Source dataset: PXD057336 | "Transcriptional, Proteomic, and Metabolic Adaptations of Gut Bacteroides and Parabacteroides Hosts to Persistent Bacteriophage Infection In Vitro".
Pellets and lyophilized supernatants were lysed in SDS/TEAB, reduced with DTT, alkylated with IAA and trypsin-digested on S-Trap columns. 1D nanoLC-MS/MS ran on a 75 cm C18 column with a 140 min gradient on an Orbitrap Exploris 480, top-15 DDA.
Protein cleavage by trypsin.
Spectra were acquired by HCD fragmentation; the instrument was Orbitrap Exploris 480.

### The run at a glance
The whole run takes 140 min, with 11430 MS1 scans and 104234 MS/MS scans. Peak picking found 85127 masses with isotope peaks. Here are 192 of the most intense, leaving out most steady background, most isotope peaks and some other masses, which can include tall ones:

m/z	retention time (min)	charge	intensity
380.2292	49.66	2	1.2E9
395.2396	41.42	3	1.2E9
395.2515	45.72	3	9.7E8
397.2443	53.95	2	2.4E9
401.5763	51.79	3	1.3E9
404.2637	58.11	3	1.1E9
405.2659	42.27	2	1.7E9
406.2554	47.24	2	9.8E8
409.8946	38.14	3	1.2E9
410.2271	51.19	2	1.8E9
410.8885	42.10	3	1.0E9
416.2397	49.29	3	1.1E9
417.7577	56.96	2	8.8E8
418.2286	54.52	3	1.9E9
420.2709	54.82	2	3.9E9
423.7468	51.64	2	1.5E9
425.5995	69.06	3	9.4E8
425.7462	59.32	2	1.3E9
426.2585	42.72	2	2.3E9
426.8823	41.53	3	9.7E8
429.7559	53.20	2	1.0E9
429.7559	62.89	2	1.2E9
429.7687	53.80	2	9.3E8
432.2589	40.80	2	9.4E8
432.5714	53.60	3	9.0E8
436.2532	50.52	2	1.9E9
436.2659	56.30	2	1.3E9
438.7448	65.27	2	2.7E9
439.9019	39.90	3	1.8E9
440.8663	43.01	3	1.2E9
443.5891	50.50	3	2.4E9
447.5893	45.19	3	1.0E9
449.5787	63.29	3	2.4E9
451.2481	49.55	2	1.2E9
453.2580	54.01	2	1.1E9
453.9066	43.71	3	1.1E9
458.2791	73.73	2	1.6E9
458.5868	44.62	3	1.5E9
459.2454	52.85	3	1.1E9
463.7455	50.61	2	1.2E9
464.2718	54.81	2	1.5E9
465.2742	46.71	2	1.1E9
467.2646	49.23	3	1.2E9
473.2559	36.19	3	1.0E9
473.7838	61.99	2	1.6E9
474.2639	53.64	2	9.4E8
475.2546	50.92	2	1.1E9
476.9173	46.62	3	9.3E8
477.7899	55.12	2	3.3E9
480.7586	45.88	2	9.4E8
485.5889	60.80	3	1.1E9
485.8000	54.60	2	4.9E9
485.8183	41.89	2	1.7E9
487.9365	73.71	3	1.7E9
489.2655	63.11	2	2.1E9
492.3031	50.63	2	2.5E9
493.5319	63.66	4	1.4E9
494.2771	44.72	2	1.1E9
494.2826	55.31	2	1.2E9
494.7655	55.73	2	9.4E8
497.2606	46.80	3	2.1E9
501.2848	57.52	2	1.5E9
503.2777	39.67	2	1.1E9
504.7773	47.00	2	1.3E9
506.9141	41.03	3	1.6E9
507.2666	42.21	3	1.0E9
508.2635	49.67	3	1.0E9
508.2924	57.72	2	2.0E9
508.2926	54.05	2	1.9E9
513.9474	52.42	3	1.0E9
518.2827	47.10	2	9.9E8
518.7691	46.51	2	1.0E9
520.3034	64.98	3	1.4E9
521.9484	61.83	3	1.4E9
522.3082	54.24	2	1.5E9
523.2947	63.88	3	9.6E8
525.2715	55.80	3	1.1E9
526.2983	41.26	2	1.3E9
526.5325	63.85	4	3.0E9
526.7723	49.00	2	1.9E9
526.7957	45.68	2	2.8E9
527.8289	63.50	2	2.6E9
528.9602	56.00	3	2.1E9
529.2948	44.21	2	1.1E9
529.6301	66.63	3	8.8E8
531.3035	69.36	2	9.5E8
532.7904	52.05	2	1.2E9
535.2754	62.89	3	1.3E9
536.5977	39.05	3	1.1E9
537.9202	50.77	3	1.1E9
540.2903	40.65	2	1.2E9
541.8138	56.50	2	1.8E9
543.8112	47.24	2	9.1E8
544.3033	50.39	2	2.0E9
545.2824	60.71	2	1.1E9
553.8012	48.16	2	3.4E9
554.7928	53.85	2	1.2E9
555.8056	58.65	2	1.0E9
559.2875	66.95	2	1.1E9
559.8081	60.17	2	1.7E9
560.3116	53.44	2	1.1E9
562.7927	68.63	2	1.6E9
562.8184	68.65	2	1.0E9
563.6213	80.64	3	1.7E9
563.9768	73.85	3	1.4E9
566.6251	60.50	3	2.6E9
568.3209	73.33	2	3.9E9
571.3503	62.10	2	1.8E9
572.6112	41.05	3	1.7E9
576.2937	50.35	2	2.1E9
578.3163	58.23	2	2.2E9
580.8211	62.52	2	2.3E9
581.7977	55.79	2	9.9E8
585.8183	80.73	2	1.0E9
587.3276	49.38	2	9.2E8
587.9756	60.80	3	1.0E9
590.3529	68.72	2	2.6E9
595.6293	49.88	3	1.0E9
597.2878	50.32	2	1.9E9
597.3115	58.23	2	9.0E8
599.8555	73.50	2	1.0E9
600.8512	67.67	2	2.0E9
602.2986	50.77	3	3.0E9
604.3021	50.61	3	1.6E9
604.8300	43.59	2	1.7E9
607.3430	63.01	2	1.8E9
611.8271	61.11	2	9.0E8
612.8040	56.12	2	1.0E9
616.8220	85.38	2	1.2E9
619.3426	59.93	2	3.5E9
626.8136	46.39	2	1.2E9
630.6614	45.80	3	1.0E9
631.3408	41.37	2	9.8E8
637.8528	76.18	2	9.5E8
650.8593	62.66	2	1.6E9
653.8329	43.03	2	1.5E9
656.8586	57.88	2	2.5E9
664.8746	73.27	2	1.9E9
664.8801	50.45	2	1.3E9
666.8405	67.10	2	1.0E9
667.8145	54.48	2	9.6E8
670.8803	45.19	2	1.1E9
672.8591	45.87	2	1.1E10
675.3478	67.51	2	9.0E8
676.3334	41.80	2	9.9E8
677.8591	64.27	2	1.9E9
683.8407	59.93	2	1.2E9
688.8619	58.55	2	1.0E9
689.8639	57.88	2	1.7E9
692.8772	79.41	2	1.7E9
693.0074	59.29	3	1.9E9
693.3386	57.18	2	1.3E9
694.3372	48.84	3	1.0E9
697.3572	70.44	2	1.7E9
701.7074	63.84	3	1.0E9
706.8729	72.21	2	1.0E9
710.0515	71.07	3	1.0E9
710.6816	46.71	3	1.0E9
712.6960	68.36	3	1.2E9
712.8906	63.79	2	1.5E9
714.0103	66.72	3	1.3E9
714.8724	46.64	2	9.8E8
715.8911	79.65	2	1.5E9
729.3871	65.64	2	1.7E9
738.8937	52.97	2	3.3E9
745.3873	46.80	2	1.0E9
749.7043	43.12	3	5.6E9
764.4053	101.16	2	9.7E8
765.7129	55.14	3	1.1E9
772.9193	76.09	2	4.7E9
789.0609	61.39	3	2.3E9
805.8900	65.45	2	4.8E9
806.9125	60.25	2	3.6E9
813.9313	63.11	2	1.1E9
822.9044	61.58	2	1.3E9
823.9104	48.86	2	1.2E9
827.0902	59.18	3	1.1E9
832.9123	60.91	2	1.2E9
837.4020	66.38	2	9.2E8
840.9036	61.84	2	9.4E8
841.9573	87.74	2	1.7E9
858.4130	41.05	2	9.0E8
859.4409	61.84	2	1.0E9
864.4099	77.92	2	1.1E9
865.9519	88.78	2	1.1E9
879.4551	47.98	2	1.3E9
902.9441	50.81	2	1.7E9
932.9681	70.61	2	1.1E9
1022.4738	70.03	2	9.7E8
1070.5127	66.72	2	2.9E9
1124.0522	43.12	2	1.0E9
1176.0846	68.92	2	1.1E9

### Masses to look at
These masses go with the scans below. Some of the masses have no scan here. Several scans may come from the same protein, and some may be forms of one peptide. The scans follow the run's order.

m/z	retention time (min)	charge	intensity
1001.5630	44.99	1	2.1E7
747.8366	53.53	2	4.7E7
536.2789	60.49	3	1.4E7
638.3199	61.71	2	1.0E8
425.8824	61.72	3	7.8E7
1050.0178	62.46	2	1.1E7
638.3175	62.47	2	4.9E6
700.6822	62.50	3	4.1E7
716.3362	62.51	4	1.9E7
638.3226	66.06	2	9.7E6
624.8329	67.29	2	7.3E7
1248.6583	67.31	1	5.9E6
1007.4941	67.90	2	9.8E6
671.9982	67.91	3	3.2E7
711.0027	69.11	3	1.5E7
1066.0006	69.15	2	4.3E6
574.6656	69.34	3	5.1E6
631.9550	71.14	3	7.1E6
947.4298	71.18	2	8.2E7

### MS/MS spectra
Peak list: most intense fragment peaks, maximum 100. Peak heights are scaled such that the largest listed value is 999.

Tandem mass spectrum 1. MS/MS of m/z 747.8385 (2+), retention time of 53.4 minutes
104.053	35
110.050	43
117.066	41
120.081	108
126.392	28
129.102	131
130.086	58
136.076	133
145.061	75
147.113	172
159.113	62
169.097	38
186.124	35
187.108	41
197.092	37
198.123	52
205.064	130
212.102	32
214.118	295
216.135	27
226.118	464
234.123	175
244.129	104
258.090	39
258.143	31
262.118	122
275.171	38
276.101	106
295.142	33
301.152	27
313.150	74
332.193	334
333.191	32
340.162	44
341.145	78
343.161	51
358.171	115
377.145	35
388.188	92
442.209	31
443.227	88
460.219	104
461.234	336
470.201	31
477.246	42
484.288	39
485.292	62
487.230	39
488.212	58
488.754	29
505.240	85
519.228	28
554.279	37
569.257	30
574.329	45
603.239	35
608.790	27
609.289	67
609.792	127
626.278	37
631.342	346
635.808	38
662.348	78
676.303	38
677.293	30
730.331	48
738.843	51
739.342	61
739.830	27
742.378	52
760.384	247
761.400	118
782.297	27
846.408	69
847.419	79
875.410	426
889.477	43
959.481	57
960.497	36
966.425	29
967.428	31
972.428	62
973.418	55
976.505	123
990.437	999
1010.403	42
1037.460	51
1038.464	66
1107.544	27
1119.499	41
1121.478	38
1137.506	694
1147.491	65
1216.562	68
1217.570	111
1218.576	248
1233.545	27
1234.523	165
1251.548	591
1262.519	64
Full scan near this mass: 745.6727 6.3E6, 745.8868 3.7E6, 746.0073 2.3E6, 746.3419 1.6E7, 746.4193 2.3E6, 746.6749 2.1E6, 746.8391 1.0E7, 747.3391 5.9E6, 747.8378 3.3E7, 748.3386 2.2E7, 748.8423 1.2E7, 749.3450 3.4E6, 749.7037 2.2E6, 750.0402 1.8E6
Interpreted peaks: 147.113 y1+, 275.171 y2+, 332.193 y3+, 461.234 y4+, 631.342 y6+, 760.384 y7+, 875.410 y8+, 990.437 y9+, 1137.506 y10+, 569.257 y10++, 1251.548 y11+, 626.278 y11++, 145.061 b2+, 244.129 b3+, 358.171 b4+, 505.240 b5+, 129.102 y1-H2O+, 130.086 y1-NH3+, 258.143 y2-NH3+, 443.227 y4-H2O+, 742.378 y7-H2O+, 972.428 y9-H2O+, 973.418 y9-NH3+, 1119.499 y10-H2O+, 1233.545 y11-H2O+, 1234.523 y11-NH3+, 226.118 b3-H2O+, 340.162 b4-H2O+, 341.145 b4-NH3+, 487.230 b5-H2O+, 488.212 b5-NH3+, 603.239 b6-NH3+, 117.066 a2+, 216.135 a3+, 477.246 a5+, 159.113 SV-CO internal, 169.097 SV-H2O internal, 186.124 VN-CO internal, 187.108 SV internal, 214.118 VN internal, 234.123 NF-CO internal, 262.118 NF internal, 301.152 SVN internal, 377.145 NFD internal, 120.081 immonium F
Shortlist:
1. GSVNFDDEGIEGQK	high

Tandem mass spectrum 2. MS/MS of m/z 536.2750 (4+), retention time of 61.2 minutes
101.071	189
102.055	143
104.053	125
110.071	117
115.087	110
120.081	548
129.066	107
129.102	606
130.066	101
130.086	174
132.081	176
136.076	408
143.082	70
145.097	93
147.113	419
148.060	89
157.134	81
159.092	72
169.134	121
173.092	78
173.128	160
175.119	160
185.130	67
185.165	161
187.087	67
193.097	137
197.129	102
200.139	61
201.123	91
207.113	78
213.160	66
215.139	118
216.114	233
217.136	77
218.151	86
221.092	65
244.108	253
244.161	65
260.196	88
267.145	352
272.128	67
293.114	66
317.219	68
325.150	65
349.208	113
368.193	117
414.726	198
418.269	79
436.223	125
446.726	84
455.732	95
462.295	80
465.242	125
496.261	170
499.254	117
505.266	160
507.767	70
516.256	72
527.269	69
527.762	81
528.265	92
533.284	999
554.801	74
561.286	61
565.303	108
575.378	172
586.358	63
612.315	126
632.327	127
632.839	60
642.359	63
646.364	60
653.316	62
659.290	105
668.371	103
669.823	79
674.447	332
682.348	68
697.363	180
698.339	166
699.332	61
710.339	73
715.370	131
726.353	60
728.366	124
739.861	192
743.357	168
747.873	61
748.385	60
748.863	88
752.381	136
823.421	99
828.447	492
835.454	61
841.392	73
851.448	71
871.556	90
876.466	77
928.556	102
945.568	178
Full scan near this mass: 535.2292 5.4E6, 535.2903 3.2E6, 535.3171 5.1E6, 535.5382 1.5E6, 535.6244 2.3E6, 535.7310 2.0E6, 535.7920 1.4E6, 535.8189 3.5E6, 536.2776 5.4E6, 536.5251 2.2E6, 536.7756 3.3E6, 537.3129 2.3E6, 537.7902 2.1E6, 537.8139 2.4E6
Interpreted peaks: 175.119 y1+, 533.284 y4+, 267.145 y4++, 646.364 y5+, 710.339 b6+, 823.421 b7+, 455.732 b8++, 505.266 b9++, 554.801 b10++, 612.315 b11++, 669.823 b12++, 698.339 b13++, 748.863 b14++, 516.256 y4-NH3+, 446.726 b8-H2O++, 496.261 b9-H2O++, 739.861 b14-H2O++, 682.348 a6+, 110.071 immonium H, 120.081 immonium F
Shortlist:
1. KVC(+57.02)NAHISVVDDGTIPFNR	high

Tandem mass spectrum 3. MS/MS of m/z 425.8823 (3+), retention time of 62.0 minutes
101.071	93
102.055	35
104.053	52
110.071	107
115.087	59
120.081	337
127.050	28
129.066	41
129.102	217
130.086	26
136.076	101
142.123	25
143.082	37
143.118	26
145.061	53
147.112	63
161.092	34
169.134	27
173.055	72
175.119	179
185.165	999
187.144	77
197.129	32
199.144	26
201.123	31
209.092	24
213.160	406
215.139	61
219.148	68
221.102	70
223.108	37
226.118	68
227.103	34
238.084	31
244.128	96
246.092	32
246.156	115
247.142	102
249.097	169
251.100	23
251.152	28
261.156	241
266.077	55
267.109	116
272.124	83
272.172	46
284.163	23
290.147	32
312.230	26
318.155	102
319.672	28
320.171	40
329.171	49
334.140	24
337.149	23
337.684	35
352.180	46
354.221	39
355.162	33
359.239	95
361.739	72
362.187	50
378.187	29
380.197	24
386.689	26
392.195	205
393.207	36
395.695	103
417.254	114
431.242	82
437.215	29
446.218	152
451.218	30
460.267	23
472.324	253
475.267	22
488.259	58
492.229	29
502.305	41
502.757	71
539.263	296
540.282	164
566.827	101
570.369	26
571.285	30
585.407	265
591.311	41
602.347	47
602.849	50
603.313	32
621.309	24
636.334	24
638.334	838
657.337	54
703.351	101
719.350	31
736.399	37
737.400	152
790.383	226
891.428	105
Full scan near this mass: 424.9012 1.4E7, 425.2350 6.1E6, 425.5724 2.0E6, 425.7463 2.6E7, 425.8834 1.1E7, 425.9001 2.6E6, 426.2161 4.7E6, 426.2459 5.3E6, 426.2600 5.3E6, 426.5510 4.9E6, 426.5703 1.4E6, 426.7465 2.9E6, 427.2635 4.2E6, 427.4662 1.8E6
Interpreted peaks: 175.119 y1+, 290.147 y2+, 540.282 y4+, 703.351 y5+, 352.180 y5++, 790.383 y6+, 395.695 y6++, 891.428 y7+, 446.218 y7++, 502.757 y8++, 173.055 b2+, 272.124 b3+, 386.689 y6-H2O++, 437.215 y7-H2O++, 145.061 a2+, 244.128 a3+, 110.071 immonium H, 136.076 immonium Y
Shortlist:
1. DGVLTSYLHDR	high
Probable co-eluting peptide: LVVFMNK/2 at m/z 425.75, with 147.112 y1+, 213.160 b2+, 261.156 y2+, 312.230 b3+, 392.195 y3+, 539.263 y4+, 638.334 y5+, 737.400 y6+

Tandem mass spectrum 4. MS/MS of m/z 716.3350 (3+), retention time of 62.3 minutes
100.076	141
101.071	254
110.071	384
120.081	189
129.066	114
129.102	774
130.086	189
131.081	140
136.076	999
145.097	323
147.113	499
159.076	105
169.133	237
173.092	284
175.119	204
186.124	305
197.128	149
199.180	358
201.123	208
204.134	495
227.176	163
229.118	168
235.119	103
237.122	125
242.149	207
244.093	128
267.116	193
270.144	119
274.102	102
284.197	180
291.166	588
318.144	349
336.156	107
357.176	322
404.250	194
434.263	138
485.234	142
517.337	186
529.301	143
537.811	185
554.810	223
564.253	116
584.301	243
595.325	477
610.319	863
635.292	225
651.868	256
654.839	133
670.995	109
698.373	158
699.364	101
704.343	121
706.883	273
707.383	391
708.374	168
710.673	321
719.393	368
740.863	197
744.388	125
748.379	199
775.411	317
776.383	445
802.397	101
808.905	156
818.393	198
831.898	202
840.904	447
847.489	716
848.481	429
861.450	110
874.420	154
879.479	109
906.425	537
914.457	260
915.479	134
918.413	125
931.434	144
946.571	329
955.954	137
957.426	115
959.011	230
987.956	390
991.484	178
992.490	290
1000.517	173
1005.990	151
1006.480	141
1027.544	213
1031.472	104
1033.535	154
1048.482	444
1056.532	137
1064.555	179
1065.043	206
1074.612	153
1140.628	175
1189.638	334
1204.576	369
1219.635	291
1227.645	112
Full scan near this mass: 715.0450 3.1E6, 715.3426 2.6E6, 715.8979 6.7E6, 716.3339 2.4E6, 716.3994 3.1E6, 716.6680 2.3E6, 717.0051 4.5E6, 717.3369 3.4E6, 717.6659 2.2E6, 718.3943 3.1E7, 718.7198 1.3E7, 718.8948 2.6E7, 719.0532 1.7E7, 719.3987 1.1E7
Interpreted peaks: 147.113 y1+, 434.263 y4+, 1033.535 y9+, 654.839 y11++, 740.863 y13++, 776.383 y14++, 840.904 y15++, 906.425 y16++, 987.956 y17++, 173.092 b2+, 336.156 b3+, 129.102 y1-H2O+, 130.086 y1-NH3+, 744.388 y14-CH4SO++, 808.905 y15-CH4SO++, 831.898 y15-H2O++, 874.420 y16-CH4SO++, 955.954 y17-CH4SO++, 318.144 b3-H2O+, 145.097 a2+, 244.093 AGD internal, 136.076 immonium Y
Shortlist:
1. ATYMEAGDM(+15.99)KEEDIISTVK	high

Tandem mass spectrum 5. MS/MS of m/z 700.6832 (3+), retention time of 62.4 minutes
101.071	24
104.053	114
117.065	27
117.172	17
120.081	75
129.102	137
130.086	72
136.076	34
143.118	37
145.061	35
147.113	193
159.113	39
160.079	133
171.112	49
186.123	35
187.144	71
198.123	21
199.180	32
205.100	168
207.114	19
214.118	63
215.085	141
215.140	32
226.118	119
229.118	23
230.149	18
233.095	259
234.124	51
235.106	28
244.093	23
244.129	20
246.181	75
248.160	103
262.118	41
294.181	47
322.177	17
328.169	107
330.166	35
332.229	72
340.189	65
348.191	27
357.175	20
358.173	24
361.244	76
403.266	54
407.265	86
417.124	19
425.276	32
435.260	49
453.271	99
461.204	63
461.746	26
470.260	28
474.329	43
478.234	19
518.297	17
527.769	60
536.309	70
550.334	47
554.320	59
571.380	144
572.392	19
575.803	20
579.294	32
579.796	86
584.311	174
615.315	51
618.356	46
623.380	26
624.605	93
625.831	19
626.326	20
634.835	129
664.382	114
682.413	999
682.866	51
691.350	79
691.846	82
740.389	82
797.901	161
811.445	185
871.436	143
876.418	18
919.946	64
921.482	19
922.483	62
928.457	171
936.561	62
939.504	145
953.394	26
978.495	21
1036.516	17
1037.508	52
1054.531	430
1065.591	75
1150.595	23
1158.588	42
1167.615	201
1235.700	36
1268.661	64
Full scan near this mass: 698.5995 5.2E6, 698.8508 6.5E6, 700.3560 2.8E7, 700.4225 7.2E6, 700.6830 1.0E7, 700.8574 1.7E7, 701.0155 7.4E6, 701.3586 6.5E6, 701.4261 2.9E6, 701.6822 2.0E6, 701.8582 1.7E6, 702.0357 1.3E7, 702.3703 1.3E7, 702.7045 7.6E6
Interpreted peaks: 147.113 y1+, 246.181 y2+, 623.380 y5+, 936.561 y8+, 1065.591 y9+, 1235.700 y11+, 618.356 y11++, 740.389 y13++, 797.901 y14++, 871.436 y15++, 928.457 y16++, 145.061 b2+, 244.129 b3+, 358.173 b4+, 129.102 y1-H2O+, 130.086 y1-NH3+, 919.946 y16-NH3++, 226.118 b3-H2O+, 117.065 a2+, 357.175 GIEG internal, 417.124 DDEG internal, 101.071 immonium Q, 120.081 immonium F, 136.076 immonium Y
Shortlist:
1. GSVNFDDEGIEGQKTYIVK picked at isotope +1	high

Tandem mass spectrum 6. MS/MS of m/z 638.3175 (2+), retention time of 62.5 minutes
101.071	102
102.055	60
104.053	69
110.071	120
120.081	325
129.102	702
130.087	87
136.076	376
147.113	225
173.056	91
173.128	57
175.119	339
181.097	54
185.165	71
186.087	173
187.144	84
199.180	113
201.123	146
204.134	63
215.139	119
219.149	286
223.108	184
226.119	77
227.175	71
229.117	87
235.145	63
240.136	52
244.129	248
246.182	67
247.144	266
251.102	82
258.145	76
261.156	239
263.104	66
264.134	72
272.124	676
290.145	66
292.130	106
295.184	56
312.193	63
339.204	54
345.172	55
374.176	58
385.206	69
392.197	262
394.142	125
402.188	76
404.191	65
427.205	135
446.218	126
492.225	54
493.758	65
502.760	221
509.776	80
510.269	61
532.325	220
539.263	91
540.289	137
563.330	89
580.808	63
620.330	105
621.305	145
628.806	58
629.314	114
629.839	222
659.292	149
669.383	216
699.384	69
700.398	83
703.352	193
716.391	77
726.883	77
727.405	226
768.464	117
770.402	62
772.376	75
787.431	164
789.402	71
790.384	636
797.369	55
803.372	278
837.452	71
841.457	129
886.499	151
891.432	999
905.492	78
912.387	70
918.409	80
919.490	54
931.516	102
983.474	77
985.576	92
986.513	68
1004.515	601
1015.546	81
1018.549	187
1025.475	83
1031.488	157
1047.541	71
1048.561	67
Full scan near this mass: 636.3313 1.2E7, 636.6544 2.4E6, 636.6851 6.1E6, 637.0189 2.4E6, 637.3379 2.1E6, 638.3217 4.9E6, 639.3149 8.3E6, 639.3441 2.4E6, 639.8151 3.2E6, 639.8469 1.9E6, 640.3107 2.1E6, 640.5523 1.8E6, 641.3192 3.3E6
Same neutral mass as scan 3, at another charge and at about the same time. The peaks in common include that scan's y1+, y2+, y4+, y5+, y6+, y7+, y7++ and y8++.
Interpreted peaks: 175.119 y1+, 290.145 y2+, 427.205 y3+, 540.289 y4+, 703.352 y5+, 790.384 y6+, 891.432 y7+, 446.218 y7++, 1004.515 y8+, 502.760 y8++, 580.808 y10++, 173.056 b2+, 272.124 b3+, 385.206 b4+, 772.376 y6-H2O+, 244.129 a3+, 629.314 precursor-H2O++, 110.071 immonium H, 136.076 immonium Y
Shortlist:
1. DGVLTSYLHDR	high

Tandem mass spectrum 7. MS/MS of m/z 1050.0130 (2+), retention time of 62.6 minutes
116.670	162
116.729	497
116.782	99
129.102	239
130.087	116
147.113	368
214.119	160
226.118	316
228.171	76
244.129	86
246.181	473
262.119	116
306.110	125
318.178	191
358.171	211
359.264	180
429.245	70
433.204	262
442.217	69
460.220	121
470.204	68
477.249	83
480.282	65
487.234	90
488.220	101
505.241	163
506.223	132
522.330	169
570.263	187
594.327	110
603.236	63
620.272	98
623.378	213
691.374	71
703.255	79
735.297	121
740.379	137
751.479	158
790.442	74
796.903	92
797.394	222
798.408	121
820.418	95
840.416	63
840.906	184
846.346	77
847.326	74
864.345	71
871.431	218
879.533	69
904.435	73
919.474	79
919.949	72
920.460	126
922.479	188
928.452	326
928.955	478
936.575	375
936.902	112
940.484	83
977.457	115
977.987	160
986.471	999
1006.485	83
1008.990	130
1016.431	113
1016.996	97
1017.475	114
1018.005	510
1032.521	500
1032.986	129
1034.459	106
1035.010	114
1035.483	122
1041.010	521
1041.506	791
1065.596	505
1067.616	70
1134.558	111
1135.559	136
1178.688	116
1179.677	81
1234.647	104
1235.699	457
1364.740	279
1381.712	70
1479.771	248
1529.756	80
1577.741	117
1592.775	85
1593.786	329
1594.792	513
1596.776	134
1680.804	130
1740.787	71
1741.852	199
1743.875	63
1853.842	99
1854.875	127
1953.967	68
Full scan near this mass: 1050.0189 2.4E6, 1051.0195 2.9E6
Compared with scan 1, the neutral mass is about 604.35 Da heavier. Shared peaks include that scan's b3+, b4+, b5+ and y1+. Shifted by that mass: that scan's y2+ to 879.533 (y7+ here), y4+ to 1065.596 (y9+ here), y6+ to 1235.699 (y11+ here), y7+ to 1364.740 (y12+ here), y8+ to 1479.771 (y13+ here).
Interpreted peaks: 147.113 y1+, 246.181 y2+, 359.264 y3+, 522.330 y4+, 623.378 y5+, 751.479 y6+, 879.533 y7+, 1065.596 y9+, 1178.688 y10+, 1235.699 y11+, 1364.740 y12+, 1479.771 y13+, 740.379 y13++, 1594.792 y14+, 1741.852 y15+, 871.431 y15++, 928.452 y16++, 977.987 y17++, 244.129 b3+, 358.171 b4+, 505.241 b5+, 620.272 b6+, 735.297 b7+, 864.345 b8+, 1034.459 b10+, 1740.787 b16+, 1853.842 b17+, 129.102 y1-H2O+, 130.087 y1-NH3+, 228.171 y2-H2O+, 1577.741 y14-NH3+, 919.949 y16-NH3++, 226.118 b3-H2O+, 487.234 b5-H2O+, 488.220 b5-NH3+, 603.236 b6-NH3+, 847.326 b8-NH3+, 1016.431 b10-H2O+, 477.249 a5+, 1041.010 precursor-H2O++, 1041.506 precursor-NH3++, 214.119 VN internal, 262.119 NF internal, 928.955 y16++ 13C
Shortlist:
1. GSVNFDDEGIEGQKTYIVK	fairly high

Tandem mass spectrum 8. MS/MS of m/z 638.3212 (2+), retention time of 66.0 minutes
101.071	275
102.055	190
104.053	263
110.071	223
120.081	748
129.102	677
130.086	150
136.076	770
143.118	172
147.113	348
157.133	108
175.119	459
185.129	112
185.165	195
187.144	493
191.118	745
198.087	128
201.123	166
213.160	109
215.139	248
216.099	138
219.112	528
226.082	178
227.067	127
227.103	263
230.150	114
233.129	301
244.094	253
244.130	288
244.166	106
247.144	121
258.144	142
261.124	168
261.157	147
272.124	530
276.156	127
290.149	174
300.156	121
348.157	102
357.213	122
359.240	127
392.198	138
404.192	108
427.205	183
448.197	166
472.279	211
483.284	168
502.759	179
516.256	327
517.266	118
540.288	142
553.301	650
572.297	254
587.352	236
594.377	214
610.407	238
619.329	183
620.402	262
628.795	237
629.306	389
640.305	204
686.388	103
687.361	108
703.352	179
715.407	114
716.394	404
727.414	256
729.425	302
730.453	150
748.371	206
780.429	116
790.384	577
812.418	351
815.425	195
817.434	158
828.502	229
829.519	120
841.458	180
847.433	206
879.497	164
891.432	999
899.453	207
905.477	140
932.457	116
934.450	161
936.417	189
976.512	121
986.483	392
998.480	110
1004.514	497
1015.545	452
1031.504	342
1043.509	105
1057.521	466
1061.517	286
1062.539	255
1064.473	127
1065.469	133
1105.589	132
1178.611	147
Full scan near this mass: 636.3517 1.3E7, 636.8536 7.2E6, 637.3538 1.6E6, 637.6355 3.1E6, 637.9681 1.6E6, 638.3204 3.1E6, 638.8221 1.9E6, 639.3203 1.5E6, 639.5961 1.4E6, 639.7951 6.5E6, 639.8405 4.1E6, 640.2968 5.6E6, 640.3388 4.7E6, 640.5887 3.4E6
The same neutral mass as scan 3, in a different charge state, but 4 min later. The peaks in common include scan 3's b3+, y1+, y2+, y4+, y5+, y6+, y7+ and y8++.
Interpreted peaks: 175.119 y1+, 290.149 y2+, 427.205 y3+, 540.288 y4+, 703.352 y5+, 790.384 y6+, 891.432 y7+, 1004.514 y8+, 502.759 y8++, 272.124 b3+, 572.297 y10-NH3++, 244.130 a3+, 110.071 immonium H, 136.076 immonium Y
Shortlist:
1. DGVLTSYLHDR	high

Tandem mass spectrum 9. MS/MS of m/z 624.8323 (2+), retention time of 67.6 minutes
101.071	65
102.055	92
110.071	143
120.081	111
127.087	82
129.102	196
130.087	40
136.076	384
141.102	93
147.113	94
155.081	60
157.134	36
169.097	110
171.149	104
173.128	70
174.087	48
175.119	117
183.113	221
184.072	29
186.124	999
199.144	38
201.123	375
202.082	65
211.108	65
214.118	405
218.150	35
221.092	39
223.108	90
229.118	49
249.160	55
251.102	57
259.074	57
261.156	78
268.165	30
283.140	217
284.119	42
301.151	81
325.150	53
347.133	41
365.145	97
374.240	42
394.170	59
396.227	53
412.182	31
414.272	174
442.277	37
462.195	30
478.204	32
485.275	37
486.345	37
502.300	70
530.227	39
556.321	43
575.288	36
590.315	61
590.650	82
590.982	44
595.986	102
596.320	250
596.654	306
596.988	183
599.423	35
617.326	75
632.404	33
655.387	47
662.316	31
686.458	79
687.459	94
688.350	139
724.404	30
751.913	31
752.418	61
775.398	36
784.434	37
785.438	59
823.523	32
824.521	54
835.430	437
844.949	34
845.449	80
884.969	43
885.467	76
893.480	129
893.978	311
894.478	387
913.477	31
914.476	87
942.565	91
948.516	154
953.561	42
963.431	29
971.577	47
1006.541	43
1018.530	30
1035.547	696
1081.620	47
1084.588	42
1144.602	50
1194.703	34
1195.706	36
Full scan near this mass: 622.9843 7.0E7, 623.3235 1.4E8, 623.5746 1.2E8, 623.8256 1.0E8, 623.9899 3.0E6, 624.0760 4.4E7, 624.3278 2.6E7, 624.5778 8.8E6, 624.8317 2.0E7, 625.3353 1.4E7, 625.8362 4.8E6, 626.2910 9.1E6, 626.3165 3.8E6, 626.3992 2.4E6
Interpreted peaks: 147.113 y1+, 261.156 y2+, 374.240 y3+, 502.300 y4+, 617.326 y5+, 835.430 y7+, 948.516 y8+, 1035.547 y9+, 214.118 b2+, 301.151 b3+, 129.102 y1-H2O+, 130.087 y1-NH3+, 485.275 y4-NH3+, 1018.530 y9-NH3+, 283.140 b3-H2O+, 396.227 b4-H2O+, 186.124 a2+, 101.071 immonium Q, 120.081 immonium F
Shortlist:
1. NVSIFADQLNK	high

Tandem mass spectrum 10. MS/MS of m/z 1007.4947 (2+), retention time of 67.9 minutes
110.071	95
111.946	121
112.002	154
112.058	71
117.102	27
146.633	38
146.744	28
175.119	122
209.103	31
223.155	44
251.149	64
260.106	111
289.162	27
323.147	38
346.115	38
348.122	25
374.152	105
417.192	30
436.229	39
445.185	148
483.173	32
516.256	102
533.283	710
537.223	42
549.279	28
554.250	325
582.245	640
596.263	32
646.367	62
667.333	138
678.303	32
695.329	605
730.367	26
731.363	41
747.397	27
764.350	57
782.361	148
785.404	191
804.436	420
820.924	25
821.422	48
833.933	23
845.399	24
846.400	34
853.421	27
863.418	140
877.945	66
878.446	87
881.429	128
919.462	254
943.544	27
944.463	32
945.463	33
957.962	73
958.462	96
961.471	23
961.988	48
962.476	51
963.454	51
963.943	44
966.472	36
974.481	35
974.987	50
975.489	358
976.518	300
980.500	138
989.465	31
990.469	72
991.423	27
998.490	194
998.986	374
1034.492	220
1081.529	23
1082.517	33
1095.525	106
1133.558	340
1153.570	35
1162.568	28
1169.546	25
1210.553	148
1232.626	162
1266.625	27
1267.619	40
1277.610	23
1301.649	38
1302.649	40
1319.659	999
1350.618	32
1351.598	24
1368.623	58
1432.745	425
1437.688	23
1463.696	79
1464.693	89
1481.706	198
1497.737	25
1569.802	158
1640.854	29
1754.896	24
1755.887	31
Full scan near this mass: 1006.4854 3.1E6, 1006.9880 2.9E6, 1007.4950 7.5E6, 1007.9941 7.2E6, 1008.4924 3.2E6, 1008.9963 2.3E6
Relative to scan 2, the neutral mass is about 128.10 Da lighter. The peaks in common include that scan's y1+, y4+ and y5+. Moved by the same mass: that scan's b6+ to 582.245 (b5+ here), b7+ to 695.329 (b6+ here).
Interpreted peaks: 175.119 y1+, 289.162 y2+, 436.229 y3+, 533.283 y4+, 646.367 y5+, 804.436 y7+, 919.462 y8+, 1034.492 y9+, 1133.558 y10+, 1232.626 y11+, 1319.659 y12+, 1432.745 y13+, 1569.802 y14+, 785.404 y14++, 820.924 y15++, 1754.896 y16+, 877.945 y16++, 957.962 y17++, 260.106 b2+, 374.152 b3+, 445.185 b4+, 582.245 b5+, 695.329 b6+, 782.361 b7+, 881.429 b8+, 980.500 b9+, 1095.525 b10+, 1210.553 b11+, 1368.623 b13+, 1481.706 b14+, 863.418 b16++, 516.256 y4-NH3+, 1301.649 y12-H2O+, 678.303 b6-NH3+, 764.350 b7-H2O+, 1350.618 b13-H2O+, 1351.598 b13-NH3+, 1463.696 b14-H2O+, 417.192 a4+, 554.250 a5+, 667.333 a6+, 998.490 precursor-H2O++, 998.986 precursor-NH3++, 209.103 AH internal, 223.155 HI-CO internal, 251.149 HI internal, 323.147 NAH internal, 346.115 C(+57.02)NA internal, 483.173 C(+57.02)NAH internal, 110.071 immonium H, 821.422 y15++ 13C, 878.446 y16++ 13C, 958.462 y17++ 13C, 1302.649 y12-H2O+ 13C, 1464.693 b14-H2O+ 13C, 1755.887 y16+ 13C
Shortlist:
1. VC(+57.02)NAHISVVDDGTIPFNR	high
Probable co-eluting peptide: M(+15.99)AELGTQLAHVDGGVPNMR/2 at m/z 1006.49, with 348.122 b3+, 730.367 y7+, 845.399 y8+, 944.463 y9+

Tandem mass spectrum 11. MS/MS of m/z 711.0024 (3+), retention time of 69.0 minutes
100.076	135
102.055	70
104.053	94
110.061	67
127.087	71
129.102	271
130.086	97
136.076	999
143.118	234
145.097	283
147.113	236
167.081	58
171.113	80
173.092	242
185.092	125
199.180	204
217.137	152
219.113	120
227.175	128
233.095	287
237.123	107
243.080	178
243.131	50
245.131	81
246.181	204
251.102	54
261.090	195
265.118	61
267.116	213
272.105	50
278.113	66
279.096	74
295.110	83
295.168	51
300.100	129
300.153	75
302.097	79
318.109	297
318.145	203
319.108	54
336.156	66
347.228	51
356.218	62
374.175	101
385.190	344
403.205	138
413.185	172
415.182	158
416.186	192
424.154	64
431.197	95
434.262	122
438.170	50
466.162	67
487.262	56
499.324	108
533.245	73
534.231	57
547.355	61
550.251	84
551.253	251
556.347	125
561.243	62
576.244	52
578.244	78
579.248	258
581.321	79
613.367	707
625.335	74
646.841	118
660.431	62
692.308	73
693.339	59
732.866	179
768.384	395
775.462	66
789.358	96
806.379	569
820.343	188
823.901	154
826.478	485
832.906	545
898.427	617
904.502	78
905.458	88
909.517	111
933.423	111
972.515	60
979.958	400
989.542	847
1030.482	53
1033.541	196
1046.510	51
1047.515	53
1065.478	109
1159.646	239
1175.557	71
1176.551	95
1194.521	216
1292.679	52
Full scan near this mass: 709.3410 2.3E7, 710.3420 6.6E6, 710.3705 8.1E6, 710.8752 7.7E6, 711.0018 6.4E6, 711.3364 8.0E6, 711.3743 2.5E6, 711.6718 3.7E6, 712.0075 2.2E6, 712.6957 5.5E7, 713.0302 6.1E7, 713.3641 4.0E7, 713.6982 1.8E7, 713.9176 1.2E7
Compared with scan 4, the neutral mass is about 16.00 Da lighter. The peaks in common include scan 4's b2+, b3+, y1+, y4+ and y9+. Shifted by that mass, divided by the ion's charge: scan 4's y11++ to 646.841, y13++ to 732.866, y14++ to 768.384, y15++ to 832.906, y16++ to 898.427.
Interpreted peaks: 147.113 y1+, 246.181 y2+, 347.228 y3+, 434.262 y4+, 660.431 y6+, 775.462 y7+, 904.502 y8+, 1033.541 y9+, 581.321 y10++, 1292.679 y11+, 646.841 y11++, 732.866 y13++, 768.384 y14++, 832.906 y15++, 898.427 y16++, 979.958 y17++, 1030.482 y18++, 173.092 b2+, 336.156 b3+, 129.102 y1-H2O+, 130.086 y1-NH3+, 823.901 y15-H2O++, 318.145 b3-H2O+, 145.097 a2+, 424.154 YME internal, 102.055 immonium E, 104.053 immonium M, 136.076 immonium Y
Shortlist:
1. ATYMEAGDMKEEDIISTVK	high
Probable co-eluting peptide: EMGIYNVGGPGVVK/2 at m/z 710.37, with 261.090 b2+, 318.109 b3+, 431.197 b4+, 499.324 y5+, 556.347 y6+, 613.367 y7+, 826.478 y9+, 989.542 y10+, 1159.646 y12+

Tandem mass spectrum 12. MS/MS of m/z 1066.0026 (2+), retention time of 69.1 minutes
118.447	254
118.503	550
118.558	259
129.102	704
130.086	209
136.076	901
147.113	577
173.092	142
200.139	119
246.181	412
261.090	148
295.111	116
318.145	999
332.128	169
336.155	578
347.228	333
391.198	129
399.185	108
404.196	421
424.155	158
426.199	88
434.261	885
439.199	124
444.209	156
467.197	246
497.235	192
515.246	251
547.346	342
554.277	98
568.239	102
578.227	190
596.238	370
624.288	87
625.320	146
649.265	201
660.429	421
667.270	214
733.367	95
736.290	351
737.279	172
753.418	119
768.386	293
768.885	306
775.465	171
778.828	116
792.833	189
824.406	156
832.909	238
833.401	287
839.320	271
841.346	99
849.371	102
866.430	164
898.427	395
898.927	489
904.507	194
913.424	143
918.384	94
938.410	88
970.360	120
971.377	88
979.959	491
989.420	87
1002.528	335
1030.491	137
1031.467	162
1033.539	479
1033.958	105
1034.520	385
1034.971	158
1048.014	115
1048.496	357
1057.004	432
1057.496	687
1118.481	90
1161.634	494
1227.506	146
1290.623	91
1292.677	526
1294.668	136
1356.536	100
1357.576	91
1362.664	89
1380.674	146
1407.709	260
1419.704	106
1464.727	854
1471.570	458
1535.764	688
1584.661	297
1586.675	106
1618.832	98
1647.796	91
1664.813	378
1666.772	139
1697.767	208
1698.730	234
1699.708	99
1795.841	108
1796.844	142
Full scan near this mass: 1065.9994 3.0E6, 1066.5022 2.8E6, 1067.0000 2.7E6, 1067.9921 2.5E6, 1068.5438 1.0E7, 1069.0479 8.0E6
The same neutral mass as scan 11, at another charge and at about the same time. Recurring here: scan 11's y8+, y9+, y11+, y14++, y15++, y16++, y17++ and y18++.
Interpreted peaks: 147.113 y1+, 246.181 y2+, 347.228 y3+, 434.261 y4+, 547.346 y5+, 660.429 y6+, 775.465 y7+, 904.507 y8+, 1033.539 y9+, 1161.634 y10+, 1292.677 y11+, 1407.709 y12+, 1464.727 y13+, 1535.764 y14+, 768.386 y14++, 1664.813 y15+, 832.909 y15++, 1795.841 y16+, 898.427 y16++, 979.959 y17++, 1030.491 y18++, 173.092 b2+, 336.155 b3+, 467.197 b4+, 596.238 b5+, 667.270 b6+, 839.320 b8+, 970.360 b9+, 1227.506 b11+, 1356.536 b12+, 1471.570 b13+, 736.290 b13++, 1584.661 b14+, 792.833 b14++, 849.371 b15++, 129.102 y1-H2O+, 130.086 y1-NH3+, 1647.796 y15-NH3+, 318.145 b3-H2O+, 578.227 b5-H2O+, 649.265 b6-H2O+, 439.199 a4+, 1057.004 precursor-H2O++, 1057.496 precursor-NH3++, 261.090 ME internal, 295.111 YM internal, 332.128 MEA internal, 424.155 YME internal, 136.076 immonium Y, 768.885 y14++ 13C, 898.927 y16++ 13C, 1796.844 y16+ 13C
Shortlist:
1. ATYMEAGDMKEEDIISTVK	high

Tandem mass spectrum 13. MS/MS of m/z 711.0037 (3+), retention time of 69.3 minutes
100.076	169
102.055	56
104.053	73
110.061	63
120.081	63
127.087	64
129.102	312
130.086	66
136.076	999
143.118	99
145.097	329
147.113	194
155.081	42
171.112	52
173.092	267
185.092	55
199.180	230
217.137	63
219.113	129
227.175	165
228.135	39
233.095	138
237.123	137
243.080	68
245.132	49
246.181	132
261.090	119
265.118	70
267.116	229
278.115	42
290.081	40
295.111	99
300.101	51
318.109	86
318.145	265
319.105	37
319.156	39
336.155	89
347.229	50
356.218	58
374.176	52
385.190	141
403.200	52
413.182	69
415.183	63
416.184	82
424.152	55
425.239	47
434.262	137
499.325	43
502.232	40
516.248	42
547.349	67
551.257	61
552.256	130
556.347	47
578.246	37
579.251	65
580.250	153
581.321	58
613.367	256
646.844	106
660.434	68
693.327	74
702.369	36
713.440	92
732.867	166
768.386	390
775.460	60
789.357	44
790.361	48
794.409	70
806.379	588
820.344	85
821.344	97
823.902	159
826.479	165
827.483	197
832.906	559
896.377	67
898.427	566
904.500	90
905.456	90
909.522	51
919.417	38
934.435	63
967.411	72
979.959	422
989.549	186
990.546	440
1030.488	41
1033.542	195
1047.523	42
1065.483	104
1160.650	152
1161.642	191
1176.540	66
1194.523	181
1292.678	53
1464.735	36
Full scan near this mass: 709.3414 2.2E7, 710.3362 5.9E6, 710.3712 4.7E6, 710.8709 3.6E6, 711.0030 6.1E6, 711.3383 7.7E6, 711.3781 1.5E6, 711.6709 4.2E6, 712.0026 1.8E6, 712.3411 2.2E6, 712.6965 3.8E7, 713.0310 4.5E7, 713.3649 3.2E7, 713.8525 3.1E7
Same neutral mass as scan 12, at another charge and at about the same time. Shared peaks include scan 12's y10+, y11+, y13+, y14++, y15++, y16++, y17++ and y18++.
Interpreted peaks: 147.113 y1+, 246.181 y2+, 347.229 y3+, 434.262 y4+, 547.349 y5+, 660.434 y6+, 775.460 y7+, 904.500 y8+, 1033.542 y9+, 1161.642 y10+, 581.321 y10++, 1292.678 y11+, 646.844 y11++, 1464.735 y13+, 732.867 y13++, 768.386 y14++, 832.906 y15++, 898.427 y16++, 979.959 y17++, 1030.488 y18++, 173.092 b2+, 336.155 b3+, 129.102 y1-H2O+, 130.086 y1-NH3+, 823.902 y15-H2O++, 155.081 b2-H2O+, 318.145 b3-H2O+, 145.097 a2+, 199.180 II-CO internal, 227.175 II internal, 237.123 TY-CO internal, 265.118 TY internal, 267.116 YM-CO internal, 295.111 YM internal, 424.152 YME internal, 102.055 immonium E, 104.053 immonium M, 136.076 immonium Y
Shortlist:
1. ATYMEAGDMKEEDIISTVK	high
Probable co-eluting peptide: EMGIYNVGGPGVVK/2 at m/z 710.37, with 261.090 b2+, 499.325 y5+, 556.347 y6+, 613.367 y7+, 826.479 y9+, 989.549 y10+

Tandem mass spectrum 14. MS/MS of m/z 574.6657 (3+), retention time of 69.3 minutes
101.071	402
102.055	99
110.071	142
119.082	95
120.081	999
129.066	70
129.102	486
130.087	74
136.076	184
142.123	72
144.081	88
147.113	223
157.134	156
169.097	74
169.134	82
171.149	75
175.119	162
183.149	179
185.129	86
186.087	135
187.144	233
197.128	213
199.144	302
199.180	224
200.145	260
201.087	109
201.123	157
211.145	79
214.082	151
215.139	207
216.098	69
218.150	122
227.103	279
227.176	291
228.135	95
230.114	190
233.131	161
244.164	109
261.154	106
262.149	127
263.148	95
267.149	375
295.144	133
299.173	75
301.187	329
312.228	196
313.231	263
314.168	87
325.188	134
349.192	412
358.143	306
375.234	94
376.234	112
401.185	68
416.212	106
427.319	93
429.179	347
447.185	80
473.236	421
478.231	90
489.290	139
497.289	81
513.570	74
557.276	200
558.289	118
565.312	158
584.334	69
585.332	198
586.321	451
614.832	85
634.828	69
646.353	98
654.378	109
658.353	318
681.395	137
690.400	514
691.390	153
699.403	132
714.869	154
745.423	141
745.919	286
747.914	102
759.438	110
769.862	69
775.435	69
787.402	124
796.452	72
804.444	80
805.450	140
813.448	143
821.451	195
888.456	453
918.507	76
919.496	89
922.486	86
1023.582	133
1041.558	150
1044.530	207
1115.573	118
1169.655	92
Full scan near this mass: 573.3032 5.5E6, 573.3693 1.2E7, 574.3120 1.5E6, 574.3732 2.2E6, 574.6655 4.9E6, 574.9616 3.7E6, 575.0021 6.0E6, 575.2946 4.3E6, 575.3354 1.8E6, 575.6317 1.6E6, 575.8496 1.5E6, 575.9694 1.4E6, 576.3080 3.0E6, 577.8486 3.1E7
Interpreted peaks: 147.113 y1+, 244.164 y2+, 301.187 y3+, 416.212 y4+, 473.236 y5+, 586.321 y6+, 699.403 y7+, 813.448 y8+, 1041.558 y10+, 1169.655 y11+, 585.332 y11++, 690.400 y13++, 215.139 b2+, 796.452 b7+, 1023.582 b9+, 129.102 y1-H2O+, 130.087 y1-NH3+, 681.395 y13-H2O++, 745.423 y14-H2O++, 745.919 y14-NH3++, 197.128 b2-H2O+, 325.188 b3-H2O+, 187.144 a2+, 101.071 immonium Q
Shortlist:
1. LTQPIKDINIIGN(+0.98)GPK	high

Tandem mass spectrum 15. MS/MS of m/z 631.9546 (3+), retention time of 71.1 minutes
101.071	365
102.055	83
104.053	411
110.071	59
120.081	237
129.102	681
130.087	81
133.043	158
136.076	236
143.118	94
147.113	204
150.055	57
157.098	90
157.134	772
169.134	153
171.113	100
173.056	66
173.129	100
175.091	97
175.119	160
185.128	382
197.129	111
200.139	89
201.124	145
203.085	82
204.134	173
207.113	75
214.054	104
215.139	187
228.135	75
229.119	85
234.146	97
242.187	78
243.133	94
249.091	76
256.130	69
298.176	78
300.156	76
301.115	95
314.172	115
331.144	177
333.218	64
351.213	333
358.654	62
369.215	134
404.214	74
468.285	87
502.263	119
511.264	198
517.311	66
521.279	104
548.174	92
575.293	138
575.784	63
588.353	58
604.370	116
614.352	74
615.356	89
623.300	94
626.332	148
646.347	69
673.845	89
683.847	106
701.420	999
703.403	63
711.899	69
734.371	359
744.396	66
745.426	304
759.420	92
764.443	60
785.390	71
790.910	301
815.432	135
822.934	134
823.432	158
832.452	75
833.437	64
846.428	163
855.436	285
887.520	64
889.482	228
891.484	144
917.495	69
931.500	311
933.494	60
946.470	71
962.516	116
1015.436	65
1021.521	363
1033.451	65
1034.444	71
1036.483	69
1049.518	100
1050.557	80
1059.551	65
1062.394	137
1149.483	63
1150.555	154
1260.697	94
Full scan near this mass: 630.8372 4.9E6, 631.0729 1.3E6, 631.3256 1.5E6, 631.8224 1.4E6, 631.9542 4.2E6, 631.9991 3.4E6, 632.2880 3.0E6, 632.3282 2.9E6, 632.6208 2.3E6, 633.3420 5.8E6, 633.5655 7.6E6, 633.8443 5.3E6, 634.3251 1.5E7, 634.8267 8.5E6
Interpreted peaks: 147.113 y1+, 234.146 y2+, 333.218 y3+, 604.370 y6+, 701.420 y7+, 351.213 y7++, 832.452 y8+, 889.482 y9+, 1049.518 y10+, 1150.555 y11+, 575.784 y11++, 673.845 y13++, 173.056 b2+, 301.115 b3+, 548.174 b5+, 1062.394 b10+, 129.102 y1-H2O+, 130.087 y1-NH3+, 215.139 y4-NH3++, 815.432 y8-NH3+, 256.130 PSA internal, 298.176 PVT internal, 369.215 PSAL internal, 468.285 PSALV internal, 101.071 immonium Q, 104.053 immonium M, 133.043 immonium C(cam)
Shortlist:
1. DGQSC(+57.02)PVTC(+57.02)GMPSALVSK	high

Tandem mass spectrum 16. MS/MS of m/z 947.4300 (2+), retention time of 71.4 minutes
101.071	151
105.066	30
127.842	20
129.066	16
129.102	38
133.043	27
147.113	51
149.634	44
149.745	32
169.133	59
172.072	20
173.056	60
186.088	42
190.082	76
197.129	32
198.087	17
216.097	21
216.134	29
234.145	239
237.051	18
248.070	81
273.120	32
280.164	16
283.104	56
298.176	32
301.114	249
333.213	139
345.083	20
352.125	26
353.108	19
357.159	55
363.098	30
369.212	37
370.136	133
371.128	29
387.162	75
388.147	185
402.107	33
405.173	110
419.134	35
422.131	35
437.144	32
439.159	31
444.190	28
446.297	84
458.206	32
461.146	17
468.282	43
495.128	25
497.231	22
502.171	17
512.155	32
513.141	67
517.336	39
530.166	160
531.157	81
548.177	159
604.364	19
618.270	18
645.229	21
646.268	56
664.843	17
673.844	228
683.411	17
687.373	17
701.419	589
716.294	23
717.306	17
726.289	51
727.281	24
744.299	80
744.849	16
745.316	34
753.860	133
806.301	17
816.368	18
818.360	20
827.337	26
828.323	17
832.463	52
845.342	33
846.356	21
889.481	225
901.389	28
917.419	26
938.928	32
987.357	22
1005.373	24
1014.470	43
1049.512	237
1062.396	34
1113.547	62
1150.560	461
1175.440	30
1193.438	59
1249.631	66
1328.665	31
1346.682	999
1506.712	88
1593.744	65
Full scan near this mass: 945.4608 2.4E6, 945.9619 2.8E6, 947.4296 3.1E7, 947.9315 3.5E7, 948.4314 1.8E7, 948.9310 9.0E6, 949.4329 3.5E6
The same neutral mass as scan 15, at another charge and at about the same time. Recurring here: scan 15's y3+, y6+, y7+, y8+, y9+, y10+, y11+ and y13++.
Interpreted peaks: 147.113 y1+, 234.145 y2+, 333.213 y3+, 446.297 y4+, 517.336 y5+, 604.364 y6+, 701.419 y7+, 832.463 y8+, 889.481 y9+, 1049.512 y10+, 1150.560 y11+, 1249.631 y12+, 1346.682 y13+, 673.844 y13++, 1506.712 y14+, 753.860 y14++, 1593.744 y15+, 173.056 b2+, 301.114 b3+, 388.147 b4+, 548.177 b5+, 645.229 b6+, 744.299 b7+, 845.342 b8+, 1005.373 b9+, 1062.396 b10+, 1193.438 b11+, 129.102 y1-H2O+, 216.134 y2-H2O+, 683.411 y7-H2O+, 1328.665 y13-H2O+, 664.843 y13-H2O++, 744.849 y14-H2O++, 283.104 b3-H2O+, 370.136 b4-H2O+, 530.166 b5-H2O+, 726.289 b7-H2O+, 827.337 b8-H2O+, 828.323 b8-NH3+, 987.357 b9-H2O+, 273.120 a3+, 169.133 PV-CO internal, 186.088 GQ internal, 197.129 PV internal, 198.087 QS-H2O internal, 216.097 QS internal, 248.070 SC(+57.02) internal, 280.164 PVT-H2O internal, 298.176 PVT internal, 357.159 C(+57.02)PV internal, 369.212 PSAL internal, 444.190 SC(+57.02)PV internal, 458.206 C(+57.02)PVT internal, 468.282 PSALV internal, 646.268 PVTC(+57.02)GM internal, 101.071 immonium Q, 133.043 immonium C(cam)
Shortlist:
1. DGQSC(+57.02)PVTC(+57.02)GMPSALVSK	high

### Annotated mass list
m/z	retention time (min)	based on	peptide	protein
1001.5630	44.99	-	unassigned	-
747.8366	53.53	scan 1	GSVNFDDEGIEGQK	TldD/PmbA family protein (A0A3E4KWP1)
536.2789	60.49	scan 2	KVC(+57.02)NAHISVVDDGTIPFNR	TldD/PmbA family protein (A0A3E4KWP1)
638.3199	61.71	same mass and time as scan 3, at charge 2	DGVLTSYLHDR	TldD/PmbA family protein (A0A3E4KWP1)
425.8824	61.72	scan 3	DGVLTSYLHDR	TldD/PmbA family protein (A0A3E4KWP1)
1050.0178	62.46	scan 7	GSVNFDDEGIEGQKTYIVK	TldD/PmbA family protein (A0A3E4KWP1)
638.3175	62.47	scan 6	DGVLTSYLHDR	TldD/PmbA family protein (A0A3E4KWP1)
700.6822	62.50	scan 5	GSVNFDDEGIEGQKTYIVK picked at isotope +1	TldD/PmbA family protein (A0A3E4KWP1)
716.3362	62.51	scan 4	ATYMEAGDM(+15.99)KEEDIISTVK	TldD/PmbA family protein (A0A3E4KWP1)
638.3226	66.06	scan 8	DGVLTSYLHDR	TldD/PmbA family protein (A0A3E4KWP1)
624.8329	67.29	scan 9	NVSIFADQLNK	TldD/PmbA family protein (A0A3E4KWP1)
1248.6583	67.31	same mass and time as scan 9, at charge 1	NVSIFADQLNK	TldD/PmbA family protein (A0A3E4KWP1)
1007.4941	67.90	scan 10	VC(+57.02)NAHISVVDDGTIPFNR	TldD/PmbA family protein (A0A3E4KWP1)
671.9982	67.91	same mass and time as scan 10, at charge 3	VC(+57.02)NAHISVVDDGTIPFNR	TldD/PmbA family protein (A0A3E4KWP1)
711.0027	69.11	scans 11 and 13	ATYMEAGDMKEEDIISTVK	TldD/PmbA family protein (A0A3E4KWP1)
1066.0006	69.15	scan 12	ATYMEAGDMKEEDIISTVK	TldD/PmbA family protein (A0A3E4KWP1)
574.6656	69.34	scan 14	LTQPIKDINIIGN(+0.98)GPK	TldD/PmbA family protein (A0A3E4KWP1)
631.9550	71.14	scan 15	DGQSC(+57.02)PVTC(+57.02)GMPSALVSK	TldD/PmbA family protein (A0A3E4KWP1)
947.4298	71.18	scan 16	DGQSC(+57.02)PVTC(+57.02)GMPSALVSK	TldD/PmbA family protein (A0A3E4KWP1)

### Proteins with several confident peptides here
- Scans 1, 2, 3, 4, 5, 6, 7, 8, 9, 10, 11, 12, 13, 14, 15 and 16: 9 peptides of TldD/PmbA family protein (DWX27_19770, A0A3E4KWP1, Bacteroides intestinalis). These scans cover residues 308-367, 396-414, 449-464 and 488-505 of its 512 residues.